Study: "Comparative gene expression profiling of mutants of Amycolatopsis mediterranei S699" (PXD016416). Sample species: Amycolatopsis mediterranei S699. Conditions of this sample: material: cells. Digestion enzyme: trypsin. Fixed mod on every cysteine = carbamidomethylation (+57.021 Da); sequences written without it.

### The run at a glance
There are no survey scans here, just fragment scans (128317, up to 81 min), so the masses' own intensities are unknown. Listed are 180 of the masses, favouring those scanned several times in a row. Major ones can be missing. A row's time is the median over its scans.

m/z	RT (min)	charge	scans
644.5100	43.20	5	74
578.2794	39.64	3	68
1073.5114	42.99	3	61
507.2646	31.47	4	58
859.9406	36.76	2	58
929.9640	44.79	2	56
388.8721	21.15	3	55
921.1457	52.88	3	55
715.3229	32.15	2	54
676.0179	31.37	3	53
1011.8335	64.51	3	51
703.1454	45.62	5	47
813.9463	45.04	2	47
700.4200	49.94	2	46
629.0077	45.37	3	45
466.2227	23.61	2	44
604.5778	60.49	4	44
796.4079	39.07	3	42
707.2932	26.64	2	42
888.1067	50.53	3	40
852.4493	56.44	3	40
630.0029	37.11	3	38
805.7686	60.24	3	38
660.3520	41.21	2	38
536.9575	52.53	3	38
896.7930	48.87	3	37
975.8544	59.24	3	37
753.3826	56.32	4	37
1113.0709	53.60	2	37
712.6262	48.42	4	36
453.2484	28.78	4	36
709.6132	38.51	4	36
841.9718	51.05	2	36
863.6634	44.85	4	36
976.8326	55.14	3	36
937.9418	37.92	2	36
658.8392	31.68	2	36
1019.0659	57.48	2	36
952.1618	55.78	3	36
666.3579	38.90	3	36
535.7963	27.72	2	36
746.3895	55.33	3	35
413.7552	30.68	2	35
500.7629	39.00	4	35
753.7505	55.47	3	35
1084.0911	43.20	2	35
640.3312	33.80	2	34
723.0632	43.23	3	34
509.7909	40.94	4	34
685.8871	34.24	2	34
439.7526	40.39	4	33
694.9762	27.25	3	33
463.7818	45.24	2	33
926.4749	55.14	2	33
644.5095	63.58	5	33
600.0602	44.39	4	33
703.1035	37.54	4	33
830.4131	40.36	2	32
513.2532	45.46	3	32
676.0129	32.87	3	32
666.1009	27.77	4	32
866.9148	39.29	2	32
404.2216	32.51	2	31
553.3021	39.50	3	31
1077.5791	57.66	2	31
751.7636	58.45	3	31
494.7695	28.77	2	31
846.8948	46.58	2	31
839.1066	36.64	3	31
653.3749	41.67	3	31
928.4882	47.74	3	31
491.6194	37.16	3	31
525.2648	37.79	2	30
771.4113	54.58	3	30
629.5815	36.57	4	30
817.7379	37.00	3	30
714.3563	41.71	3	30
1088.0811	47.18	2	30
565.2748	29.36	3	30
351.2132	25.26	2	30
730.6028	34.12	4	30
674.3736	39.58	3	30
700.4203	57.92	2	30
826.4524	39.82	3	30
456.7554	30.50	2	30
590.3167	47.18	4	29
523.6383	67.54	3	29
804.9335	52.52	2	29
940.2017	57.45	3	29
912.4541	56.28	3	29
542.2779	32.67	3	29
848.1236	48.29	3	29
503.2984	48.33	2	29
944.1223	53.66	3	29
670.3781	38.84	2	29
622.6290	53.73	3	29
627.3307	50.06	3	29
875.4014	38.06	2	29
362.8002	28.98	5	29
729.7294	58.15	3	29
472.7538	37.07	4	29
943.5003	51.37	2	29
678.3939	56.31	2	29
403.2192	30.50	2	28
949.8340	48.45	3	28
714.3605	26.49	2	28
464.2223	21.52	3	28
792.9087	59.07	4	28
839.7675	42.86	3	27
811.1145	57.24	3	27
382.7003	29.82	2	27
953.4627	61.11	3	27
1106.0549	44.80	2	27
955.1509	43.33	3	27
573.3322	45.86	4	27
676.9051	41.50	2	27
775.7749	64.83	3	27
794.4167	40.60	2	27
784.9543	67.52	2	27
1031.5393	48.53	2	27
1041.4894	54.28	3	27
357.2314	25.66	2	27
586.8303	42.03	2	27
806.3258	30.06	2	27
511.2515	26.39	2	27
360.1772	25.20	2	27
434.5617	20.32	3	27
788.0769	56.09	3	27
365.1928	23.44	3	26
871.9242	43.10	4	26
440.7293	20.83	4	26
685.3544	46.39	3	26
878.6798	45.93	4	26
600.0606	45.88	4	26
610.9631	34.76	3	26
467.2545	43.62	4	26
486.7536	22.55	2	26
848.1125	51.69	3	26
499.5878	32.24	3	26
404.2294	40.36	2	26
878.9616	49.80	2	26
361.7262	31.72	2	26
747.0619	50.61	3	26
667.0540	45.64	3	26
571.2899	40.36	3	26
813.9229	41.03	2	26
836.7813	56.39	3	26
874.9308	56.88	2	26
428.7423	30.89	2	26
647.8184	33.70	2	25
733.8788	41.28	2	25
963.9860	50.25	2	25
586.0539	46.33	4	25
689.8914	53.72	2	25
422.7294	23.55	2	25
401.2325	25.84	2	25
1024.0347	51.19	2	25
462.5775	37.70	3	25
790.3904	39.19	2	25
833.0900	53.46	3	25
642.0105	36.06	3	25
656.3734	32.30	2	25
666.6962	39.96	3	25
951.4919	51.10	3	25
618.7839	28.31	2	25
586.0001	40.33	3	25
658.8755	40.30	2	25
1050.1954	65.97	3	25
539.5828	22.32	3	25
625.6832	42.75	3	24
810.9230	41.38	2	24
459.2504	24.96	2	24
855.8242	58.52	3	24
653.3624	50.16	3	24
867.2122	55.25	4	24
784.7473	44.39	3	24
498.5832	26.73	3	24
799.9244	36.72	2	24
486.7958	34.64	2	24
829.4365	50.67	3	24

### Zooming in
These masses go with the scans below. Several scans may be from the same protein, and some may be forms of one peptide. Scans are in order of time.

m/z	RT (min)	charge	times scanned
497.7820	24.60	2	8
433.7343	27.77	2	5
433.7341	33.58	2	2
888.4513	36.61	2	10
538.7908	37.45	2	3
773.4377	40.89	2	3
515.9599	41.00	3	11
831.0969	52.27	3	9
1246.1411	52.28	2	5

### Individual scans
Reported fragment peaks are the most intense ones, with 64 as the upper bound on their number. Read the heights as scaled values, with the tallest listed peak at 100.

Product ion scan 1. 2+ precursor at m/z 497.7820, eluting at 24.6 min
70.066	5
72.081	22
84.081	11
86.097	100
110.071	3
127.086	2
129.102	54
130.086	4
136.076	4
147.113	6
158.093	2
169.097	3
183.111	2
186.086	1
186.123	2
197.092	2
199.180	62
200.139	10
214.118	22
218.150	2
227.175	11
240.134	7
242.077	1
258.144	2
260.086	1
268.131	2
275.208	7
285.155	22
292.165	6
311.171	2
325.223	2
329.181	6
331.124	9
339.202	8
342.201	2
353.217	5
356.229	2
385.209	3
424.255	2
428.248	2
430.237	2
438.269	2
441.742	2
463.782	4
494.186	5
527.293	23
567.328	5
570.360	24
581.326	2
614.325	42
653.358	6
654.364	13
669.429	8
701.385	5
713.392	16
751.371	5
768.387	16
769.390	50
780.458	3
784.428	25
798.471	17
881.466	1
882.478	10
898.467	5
Best match: LIDSGAYKK, 99%
Source protein: ABC transporter substrate-binding protein (RAM_47230, A0A9R0P7T3)
Identified fragments:
y1	147.113
y2	275.208
y3	438.269
y6	653.358
y7	768.387
y8	881.466
b2	227.175
b3	342.201
y1-H2O	129.102
y1-NH3	130.086
a2	199.180
internal-DSG-H2O	242.077
internal-DSG	260.086
internal-DSGA	331.124
imm K-NH3	84.081
imm L/I	86.097
imm Y	136.076

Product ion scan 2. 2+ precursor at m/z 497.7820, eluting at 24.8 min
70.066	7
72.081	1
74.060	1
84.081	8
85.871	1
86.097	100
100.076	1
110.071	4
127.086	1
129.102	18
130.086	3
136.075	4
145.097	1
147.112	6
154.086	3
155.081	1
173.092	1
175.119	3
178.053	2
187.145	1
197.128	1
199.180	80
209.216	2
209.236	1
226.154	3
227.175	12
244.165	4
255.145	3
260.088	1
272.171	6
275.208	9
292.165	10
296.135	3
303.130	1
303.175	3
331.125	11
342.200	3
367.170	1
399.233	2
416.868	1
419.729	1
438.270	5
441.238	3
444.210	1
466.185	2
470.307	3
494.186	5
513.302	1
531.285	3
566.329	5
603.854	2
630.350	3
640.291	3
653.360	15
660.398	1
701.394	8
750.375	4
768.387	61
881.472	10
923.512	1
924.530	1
The same precursor as scan 1 and at about the same time. Recurring here: scan 1's b2, b3, y1, y2, y3, y6, y7 and y8.
Best match: LIDSGAYKK, 99%
Source protein: ABC transporter substrate-binding protein (RAM_47230, A0A9R0P7T3)
Identified fragments:
y1	147.112
y2	275.208
y3	438.270
y5	566.329
y6	653.360
y7	768.387
y8	881.472
y8(2+)	441.238
b2	227.175
b3	342.200
y1-H2O	129.102
y1-NH3	130.086
y7-H2O	750.375
a2	199.180
internal-DSG	260.088
internal-YK	292.165
internal-DSGA	331.125
imm K-NH3	84.081
imm L/I	86.097
imm Y	136.075

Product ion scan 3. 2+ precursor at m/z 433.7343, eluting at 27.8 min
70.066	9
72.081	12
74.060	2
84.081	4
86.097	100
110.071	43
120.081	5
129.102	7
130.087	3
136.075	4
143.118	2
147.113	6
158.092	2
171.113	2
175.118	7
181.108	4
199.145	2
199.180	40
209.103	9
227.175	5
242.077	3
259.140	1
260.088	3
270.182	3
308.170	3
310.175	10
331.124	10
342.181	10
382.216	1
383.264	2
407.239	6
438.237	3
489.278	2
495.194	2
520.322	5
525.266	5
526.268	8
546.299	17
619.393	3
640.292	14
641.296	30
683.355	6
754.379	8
Relative to scan 1, the neutral mass is about 128.10 Da lighter. Shared peaks include that scan's b2 and y1. Moved by the same mass: scan 1's y3 to 310.175 (y2 here), y6 to 525.266 (y5 here), y7 to 640.292 (y6 here).
Best match: LIDSGAYK, 99%
Source protein: ABC transporter substrate-binding protein (RAM_47230, A0A9R0P7T3)
Identified fragments:
y1	147.113
y2	310.175
y4	438.237
y5	525.266
y6	640.292
b2	227.175
y1-H2O	129.102
y1-NH3	130.087
a2	199.180
internal-DSG-H2O	242.077
internal-DSG	260.088
internal-DSGA	331.124
imm K-NH3	84.081
imm L/I	86.097
imm Y	136.075

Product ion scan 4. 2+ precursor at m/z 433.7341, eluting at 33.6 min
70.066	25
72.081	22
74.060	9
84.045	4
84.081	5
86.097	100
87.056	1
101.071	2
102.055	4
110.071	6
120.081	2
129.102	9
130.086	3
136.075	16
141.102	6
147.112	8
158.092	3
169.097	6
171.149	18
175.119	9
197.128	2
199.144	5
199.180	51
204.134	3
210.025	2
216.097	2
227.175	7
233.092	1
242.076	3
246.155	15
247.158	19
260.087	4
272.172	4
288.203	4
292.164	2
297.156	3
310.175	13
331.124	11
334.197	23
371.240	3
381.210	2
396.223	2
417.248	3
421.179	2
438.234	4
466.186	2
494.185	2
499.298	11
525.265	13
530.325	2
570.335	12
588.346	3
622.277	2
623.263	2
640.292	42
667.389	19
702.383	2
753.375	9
Same precursor as scan 3, but 6 min later. The peaks in common include scan 3's b2, y1, y2, y4, y5 and y6.
Best match: LIDSGAYK, 99%
Source protein: ABC transporter substrate-binding protein (RAM_47230, A0A9R0P7T3)
Identified fragments:
y1	147.112
y2	310.175
y3	381.210
y4	438.234
y5	525.265
y6	640.292
y7	753.375
b2	227.175
y1-H2O	129.102
y1-NH3	130.086
y2-H2O	292.164
y6-H2O	622.277
y6-NH3	623.263
a2	199.180
internal-SGA	216.097
internal-DSG-H2O	242.076
internal-DSG	260.087
internal-DSGA	331.124
imm K-NH3	84.081
imm L/I	86.097
imm Y	136.075

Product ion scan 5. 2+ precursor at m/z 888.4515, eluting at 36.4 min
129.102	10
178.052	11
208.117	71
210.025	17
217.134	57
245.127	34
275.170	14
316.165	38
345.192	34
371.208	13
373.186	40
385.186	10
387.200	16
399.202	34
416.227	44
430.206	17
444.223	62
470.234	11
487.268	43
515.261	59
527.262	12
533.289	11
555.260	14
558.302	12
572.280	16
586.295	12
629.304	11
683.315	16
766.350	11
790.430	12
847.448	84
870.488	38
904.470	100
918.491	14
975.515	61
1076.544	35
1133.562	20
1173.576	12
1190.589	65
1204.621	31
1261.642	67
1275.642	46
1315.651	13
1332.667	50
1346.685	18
Best match: WGLSAAGSVTKSEIN(+0.98)PAS, 30%
Source protein: ABC transporter substrate-binding protein (RAM_47230, A0A9R0P7T3), if the peptide is right
Identified fragments:
y11	1133.562
y12	1190.589
y13	1261.642
y14	1332.667
b4	444.223
b5	515.261
b6	586.295
y12-NH3	1173.576
y14-NH3	1315.651
b13-NH3(2+)	629.304
a4	416.227
a5	487.268
a6	558.302

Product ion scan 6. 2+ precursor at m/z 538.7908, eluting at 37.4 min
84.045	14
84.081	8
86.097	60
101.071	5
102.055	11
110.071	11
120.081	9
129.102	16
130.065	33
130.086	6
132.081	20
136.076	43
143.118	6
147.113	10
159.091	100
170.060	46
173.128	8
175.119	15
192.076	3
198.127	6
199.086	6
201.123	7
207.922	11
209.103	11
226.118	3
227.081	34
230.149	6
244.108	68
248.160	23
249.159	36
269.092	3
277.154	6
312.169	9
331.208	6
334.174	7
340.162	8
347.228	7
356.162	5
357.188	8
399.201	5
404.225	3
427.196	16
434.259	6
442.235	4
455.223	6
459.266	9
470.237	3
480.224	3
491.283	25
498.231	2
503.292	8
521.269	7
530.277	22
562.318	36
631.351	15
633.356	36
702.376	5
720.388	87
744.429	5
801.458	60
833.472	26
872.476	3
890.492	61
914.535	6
Best match: WGLSAAGSVTK, 99%
Source protein: ABC transporter substrate-binding protein (RAM_47230, A0A9R0P7T3)
Identified fragments:
y1	147.113
y2	248.160
y3	347.228
y4	434.259
y5	491.283
y6	562.318
y7	633.356
y8	720.388
y9	833.472
y10	890.492
b2	244.108
b3	357.188
y1-H2O	129.102
y1-NH3	130.086
y2-H2O	230.149
y8-H2O	702.376
y10-H2O	872.476
parent-NH3(2+)	530.277
internal-LS-CO	173.128
internal-LS	201.123
imm K-NH3	84.081
imm L/I	86.097
imm W	159.091
Probable co-eluting peptide: YLGLQVQTR, charge 2, m/z 539.31; its peaks: y1 175.119, b2 277.154, b3 334.174, y3 404.225, y4 503.292, y5 631.351, y7 801.458, y8 914.535

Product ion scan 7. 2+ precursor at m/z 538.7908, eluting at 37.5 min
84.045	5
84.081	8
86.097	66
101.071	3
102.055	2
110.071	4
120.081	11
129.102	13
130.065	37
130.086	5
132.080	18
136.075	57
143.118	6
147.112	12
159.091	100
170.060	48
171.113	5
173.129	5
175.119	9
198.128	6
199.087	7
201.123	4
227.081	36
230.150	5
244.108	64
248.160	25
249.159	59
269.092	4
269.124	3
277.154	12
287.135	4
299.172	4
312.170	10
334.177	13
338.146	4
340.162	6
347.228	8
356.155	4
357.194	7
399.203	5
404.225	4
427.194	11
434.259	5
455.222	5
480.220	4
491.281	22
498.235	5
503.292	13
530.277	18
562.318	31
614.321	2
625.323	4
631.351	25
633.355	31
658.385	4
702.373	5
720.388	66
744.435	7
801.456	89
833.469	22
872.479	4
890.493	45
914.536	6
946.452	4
Same precursor as scan 6 and at about the same time. The peaks in common include that scan's y3, y4, y5, y6, y7, y8, y9 and y10.
Best match: WGLSAAGSVTK, 99%
Source protein: ABC transporter substrate-binding protein (RAM_47230, A0A9R0P7T3)
Identified fragments:
y1	147.112
y2	248.160
y3	347.228
y4	434.259
y5	491.281
y6	562.318
y7	633.355
y8	720.388
y9	833.469
y10	890.493
b2	244.108
b3	357.194
y1-H2O	129.102
y1-NH3	130.086
y2-H2O	230.150
y8-H2O	702.373
y10-H2O	872.479
parent-NH3(2+)	530.277
internal-GL-CO	143.118
internal-GL	171.113
internal-LS-CO	173.129
internal-LS	201.123
internal-SAAG	287.135
imm K-NH3	84.081
imm L/I	86.097
imm W	159.091
Probable co-eluting peptide: YLGLQVQTR, charge 2, m/z 539.31; its peaks: y1 175.119, b2 277.154, b3 334.177, y3 404.225, y4 503.292, y5 631.351, y6 744.435, y7 801.456, y8 914.536

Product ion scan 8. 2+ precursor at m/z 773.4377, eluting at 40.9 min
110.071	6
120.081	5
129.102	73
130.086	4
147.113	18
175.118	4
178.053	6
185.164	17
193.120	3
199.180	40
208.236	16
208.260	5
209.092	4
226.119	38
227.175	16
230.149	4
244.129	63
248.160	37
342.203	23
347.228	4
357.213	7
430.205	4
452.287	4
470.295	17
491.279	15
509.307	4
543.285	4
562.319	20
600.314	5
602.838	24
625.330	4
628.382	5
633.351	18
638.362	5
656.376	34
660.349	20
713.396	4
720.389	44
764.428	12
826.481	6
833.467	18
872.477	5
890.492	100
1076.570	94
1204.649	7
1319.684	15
Against scan 6, this peptide measures about 469.29 Da heavier. Recurring here: scan 6's y2, y3, y5, y6, y7, y8, y9 and y10. Shifted by that mass: that scan's b2 to 713.396 (b6 here), b3 to 826.481 (b7 here).
Best match: ILDKWGLSAAGSVTK, 99%
Source protein: ABC transporter substrate-binding protein (RAM_47230, A0A9R0P7T3)
Identified fragments:
y1	147.113
y2	248.160
y3	347.228
y5	491.279
y6	562.319
y7	633.351
y8	720.389
y9	833.467
y10	890.492
y11	1076.570
y12	1204.649
y12(2+)	602.838
y13	1319.684
y13(2+)	660.349
b2	227.175
b3	342.203
b4	470.295
b5	656.376
b6	713.396
b7	826.481
b12(2+)	600.314
y1-H2O	129.102
y1-NH3	130.086
y2-H2O	230.149
y10-H2O	872.477
b4-H2O	452.287
b5-H2O	638.362
a2	199.180
a5	628.382
parent-H2O(2+)	764.428
internal-DK	244.129
internal-LDK	357.213
internal-DKW	430.205

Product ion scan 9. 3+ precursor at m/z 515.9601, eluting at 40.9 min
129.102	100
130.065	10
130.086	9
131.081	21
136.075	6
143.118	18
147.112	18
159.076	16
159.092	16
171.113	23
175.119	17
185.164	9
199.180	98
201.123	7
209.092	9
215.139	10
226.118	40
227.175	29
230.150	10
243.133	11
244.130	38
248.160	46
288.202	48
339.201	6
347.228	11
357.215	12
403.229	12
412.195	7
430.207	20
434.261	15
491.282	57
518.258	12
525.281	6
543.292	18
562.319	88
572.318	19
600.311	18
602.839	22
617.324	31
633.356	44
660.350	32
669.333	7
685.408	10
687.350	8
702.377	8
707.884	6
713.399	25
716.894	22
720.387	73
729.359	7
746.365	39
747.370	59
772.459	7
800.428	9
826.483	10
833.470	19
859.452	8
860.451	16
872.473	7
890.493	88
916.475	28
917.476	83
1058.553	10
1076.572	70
The same neutral mass as scan 8, at another charge and at about the same time. Shared peaks include scan 8's y6, y7, y8, y9, y10, y11, y12(2+) and y13(2+).
Best match: ILDKWGLSAAGSVTK, 99%
Source protein: ABC transporter substrate-binding protein (RAM_47230, A0A9R0P7T3)
Identified fragments:
y1	147.112
y2	248.160
y3	347.228
y4	434.261
y5	491.282
y6	562.319
y7	633.356
y8	720.387
y9	833.470
y10	890.493
y11	1076.572
y12(2+)	602.839
y13(2+)	660.350
y14(2+)	716.894
b2	227.175
b6	713.399
b7	826.483
y1-H2O	129.102
y1-NH3	130.086
y2-H2O	230.150
y8-H2O	702.377
y11-H2O	1058.553
y14-H2O(2+)	707.884
a2	199.180
internal-SA-CO	131.081
internal-SA	159.076
internal-LS	201.123
internal-DK	244.130
internal-LDK	357.215
internal-DKW	430.207
internal-LDKW	543.292
imm W	159.092
Probable co-eluting peptide: IGIEVDDLR, charge 2, m/z 515.28; its peaks: b2 171.113, y1 175.119, y2 288.202, y3 403.229, y4 518.258, y5 617.324, y6 746.365, y7 859.452, y8 916.475

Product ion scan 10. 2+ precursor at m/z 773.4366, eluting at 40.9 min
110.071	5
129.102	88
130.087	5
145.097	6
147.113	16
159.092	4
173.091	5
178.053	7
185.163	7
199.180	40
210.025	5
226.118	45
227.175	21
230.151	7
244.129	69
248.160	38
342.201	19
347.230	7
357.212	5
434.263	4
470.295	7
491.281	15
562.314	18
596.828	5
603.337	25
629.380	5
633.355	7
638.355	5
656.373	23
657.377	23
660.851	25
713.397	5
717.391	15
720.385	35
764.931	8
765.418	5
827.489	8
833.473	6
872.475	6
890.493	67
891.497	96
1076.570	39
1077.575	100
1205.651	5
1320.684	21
The same neutral mass as scan 9, in a different charge state and at about the same time. Shared peaks include scan 9's y4, y5, y6, y7, y8, y9, y10 and y11.
Best match: ILDKWGLSAAGSVTK, 99%
Source protein: ABC transporter substrate-binding protein (RAM_47230, A0A9R0P7T3)
Identified fragments:
y1	147.113
y2	248.160
y3	347.230
y4	434.263
y5	491.281
y6	562.314
y7	633.355
y8	720.385
y9	833.473
y10	890.493
y11	1076.570
b2	227.175
b3	342.201
b4	470.295
b5	656.373
b6	713.397
y1-H2O	129.102
y1-NH3	130.087
y2-H2O	230.151
y10-H2O	872.475
a2	199.180
internal-DK	244.129
internal-LDK	357.212
imm W	159.092

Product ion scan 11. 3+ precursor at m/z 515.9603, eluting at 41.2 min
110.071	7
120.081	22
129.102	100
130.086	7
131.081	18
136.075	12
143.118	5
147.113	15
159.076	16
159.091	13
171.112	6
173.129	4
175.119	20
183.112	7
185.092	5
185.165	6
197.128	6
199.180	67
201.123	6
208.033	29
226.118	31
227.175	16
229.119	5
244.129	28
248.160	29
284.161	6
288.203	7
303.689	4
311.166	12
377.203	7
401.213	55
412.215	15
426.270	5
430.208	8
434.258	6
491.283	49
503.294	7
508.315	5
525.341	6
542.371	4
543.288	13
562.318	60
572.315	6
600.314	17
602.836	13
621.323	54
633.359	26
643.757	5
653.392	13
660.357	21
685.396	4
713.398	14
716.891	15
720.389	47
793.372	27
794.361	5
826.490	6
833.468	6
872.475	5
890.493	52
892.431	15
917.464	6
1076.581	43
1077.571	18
Same neutral mass as scan 10, in a different charge state and at about the same time. Recurring here: scan 10's y4, y5, y6, y7, y8, y9, y10 and y11.
Best match: ILDKWGLSAAGSVTK, 99%
Source protein: ABC transporter substrate-binding protein (RAM_47230, A0A9R0P7T3)
Identified fragments:
y1	147.113
y2	248.160
y4	434.258
y5	491.283
y6	562.318
y7	633.359
y8	720.389
y9	833.468
y10	890.493
y11	1076.581
y12(2+)	602.836
y13(2+)	660.357
y14(2+)	716.891
b2	227.175
b6	713.398
b7	826.490
b12(2+)	600.314
y1-H2O	129.102
y1-NH3	130.086
y10-H2O	872.475
a2	199.180
internal-SA-CO	131.081
internal-GL-CO	143.118
internal-SA	159.076
internal-GL	171.112
internal-LS-CO	173.129
internal-LS-H2O	183.112
internal-LS	201.123
internal-LD	229.119
internal-DK	244.129
internal-DKW	430.208
internal-LDKW	543.288
imm W	159.091
Probable co-eluting peptide: KLPSVQVGDPFTEK, charge 3, m/z 515.62; its peaks: y3 377.203, b4 426.270, b5 525.341, y5 621.323, b6 653.392, y7 793.372

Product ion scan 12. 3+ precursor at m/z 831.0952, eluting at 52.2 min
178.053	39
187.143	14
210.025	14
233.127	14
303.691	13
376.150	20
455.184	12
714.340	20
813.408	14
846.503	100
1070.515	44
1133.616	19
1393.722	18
Best match: QTNGALEVVGEPYDTAPYGIVLGK, 60%
Source protein: ABC transporter substrate-binding protein (RAM_47230, A0A9R0P7T3), if the peptide is right
Identified fragments:
y8	846.503
y11	1133.616
y13	1393.722
b7	714.340
b8	813.408
b5-NH3	455.184
internal-PYD	376.150

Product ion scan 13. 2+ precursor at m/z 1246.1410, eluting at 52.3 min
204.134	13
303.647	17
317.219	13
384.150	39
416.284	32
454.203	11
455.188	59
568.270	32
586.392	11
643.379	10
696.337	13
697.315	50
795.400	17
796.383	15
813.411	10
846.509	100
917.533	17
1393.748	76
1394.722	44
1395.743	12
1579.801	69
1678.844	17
Best match: QTNGALEVVGEPYDTAPYGIVLGK, 90%
Source protein: ABC transporter substrate-binding protein (RAM_47230, A0A9R0P7T3)
Identified fragments:
y2	204.134
y3	317.219
y4	416.284
y6	586.392
y8	846.509
y13	1393.748
y15	1579.801
b8	813.411
b4-NH3	384.150
b5-H2O	454.203
b5-NH3	455.188
b6-NH3	568.270
b7-H2O	696.337
b7-NH3	697.315
b8-H2O	795.400
b8-NH3	796.383
internal-PYGIVL	643.379

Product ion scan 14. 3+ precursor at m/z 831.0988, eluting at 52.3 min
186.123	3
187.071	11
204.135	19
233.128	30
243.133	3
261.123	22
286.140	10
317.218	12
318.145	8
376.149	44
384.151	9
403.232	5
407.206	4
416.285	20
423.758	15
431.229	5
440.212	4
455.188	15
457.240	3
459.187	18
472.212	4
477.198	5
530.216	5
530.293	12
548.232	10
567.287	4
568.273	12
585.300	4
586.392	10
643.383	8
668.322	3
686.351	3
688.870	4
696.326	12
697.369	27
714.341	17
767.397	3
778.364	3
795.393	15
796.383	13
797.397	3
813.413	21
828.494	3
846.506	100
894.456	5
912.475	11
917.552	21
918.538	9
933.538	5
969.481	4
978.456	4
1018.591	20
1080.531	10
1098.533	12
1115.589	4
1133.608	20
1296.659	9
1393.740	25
Same neutral mass as scan 13, at another charge and at about the same time. Shared peaks include that scan's b8, y2, y3, y4, y6, y8 and y13.
Best match: QTNGALEVVGEPYDTAPYGIVLGK, 99%
Source protein: ABC transporter substrate-binding protein (RAM_47230, A0A9R0P7T3)
Identified fragments:
y2	204.135
y3	317.218
y4	416.285
y6	586.392
y8	846.506
y8(2+)	423.758
y9	917.552
y10	1018.591
y11	1133.608
y12	1296.659
y13	1393.740
y13(2+)	697.369
b5	472.212
b6	585.300
b7	714.341
b8	813.413
b9	912.475
b10	969.481
b11	1098.533
y2-H2O	186.123
y11-H2O	1115.589
y13-NH3(2+)	688.870
b4-NH3	384.151
b5-NH3	455.188
b6-H2O	567.287
b6-NH3	568.273
b7-H2O	696.326
b8-H2O	795.393
b8-NH3	796.383
b9-H2O	894.456
b11-H2O	1080.531
internal-GE	187.071
internal-PY-CO	233.128
internal-LE	243.133
internal-PY	261.123
internal-VGE	286.140
internal-PYG	318.145
internal-PYD	376.149
internal-PYGI	431.229
internal-PYDT	477.198
internal-PYGIV	530.293
internal-PYDTA	548.232
internal-PYGIVL	643.383

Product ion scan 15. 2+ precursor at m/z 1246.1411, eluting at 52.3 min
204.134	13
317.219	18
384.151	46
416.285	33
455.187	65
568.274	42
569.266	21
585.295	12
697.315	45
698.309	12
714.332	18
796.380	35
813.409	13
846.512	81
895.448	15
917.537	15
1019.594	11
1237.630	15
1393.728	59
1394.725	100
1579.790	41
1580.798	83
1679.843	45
Same precursor as scan 13 and at about the same time. Recurring here: scan 13's b8, y2, y3, y4, y8, y13 and y15.
Best match: QTNGALEVVGEPYDTAPYGIVLGK, 90%
Source protein: ABC transporter substrate-binding protein (RAM_47230, A0A9R0P7T3)
Identified fragments:
y2	204.134
y3	317.219
y4	416.285
y8	846.512
y9	917.537
y13	1393.728
y15	1579.790
b6	585.295
b7	714.332
b8	813.409
b4-NH3	384.151
b5-NH3	455.187
b6-NH3	568.274
b7-NH3	697.315
b8-NH3	796.380
b9-NH3	895.448
parent-NH3(2+)	1237.630
y13 13C	1394.725

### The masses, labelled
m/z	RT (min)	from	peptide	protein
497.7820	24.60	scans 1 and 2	LIDSGAYKK	ABC transporter substrate-binding protein (A0A9R0P7T3)
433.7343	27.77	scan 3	LIDSGAYK	ABC transporter substrate-binding protein (A0A9R0P7T3)
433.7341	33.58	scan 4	LIDSGAYK	ABC transporter substrate-binding protein (A0A9R0P7T3)
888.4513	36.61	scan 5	WGLSAAGSVTKSEIN(+0.98)PAS (only a guess)	ABC transporter substrate-binding protein (A0A9R0P7T3), if the peptide is right
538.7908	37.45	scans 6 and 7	WGLSAAGSVTK	ABC transporter substrate-binding protein (A0A9R0P7T3)
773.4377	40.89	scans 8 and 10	ILDKWGLSAAGSVTK	ABC transporter substrate-binding protein (A0A9R0P7T3)
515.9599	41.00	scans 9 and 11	ILDKWGLSAAGSVTK	ABC transporter substrate-binding protein (A0A9R0P7T3)
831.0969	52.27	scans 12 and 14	QTNGALEVVGEPYDTAPYGIVLGK	ABC transporter substrate-binding protein (A0A9R0P7T3)
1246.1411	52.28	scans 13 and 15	QTNGALEVVGEPYDTAPYGIVLGK	ABC transporter substrate-binding protein (A0A9R0P7T3)

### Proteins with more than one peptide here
- Scans 1, 2, 3, 4, 6, 7, 8, 9, 10, 11, 13, 14 and 15: 5 peptides of ABC transporter substrate-binding protein (RAM_47230, A0A9R0P7T3). These scans cover residues 230-253 and 269-292 of its 299 residues. Scans 5 and 12 may belong here too.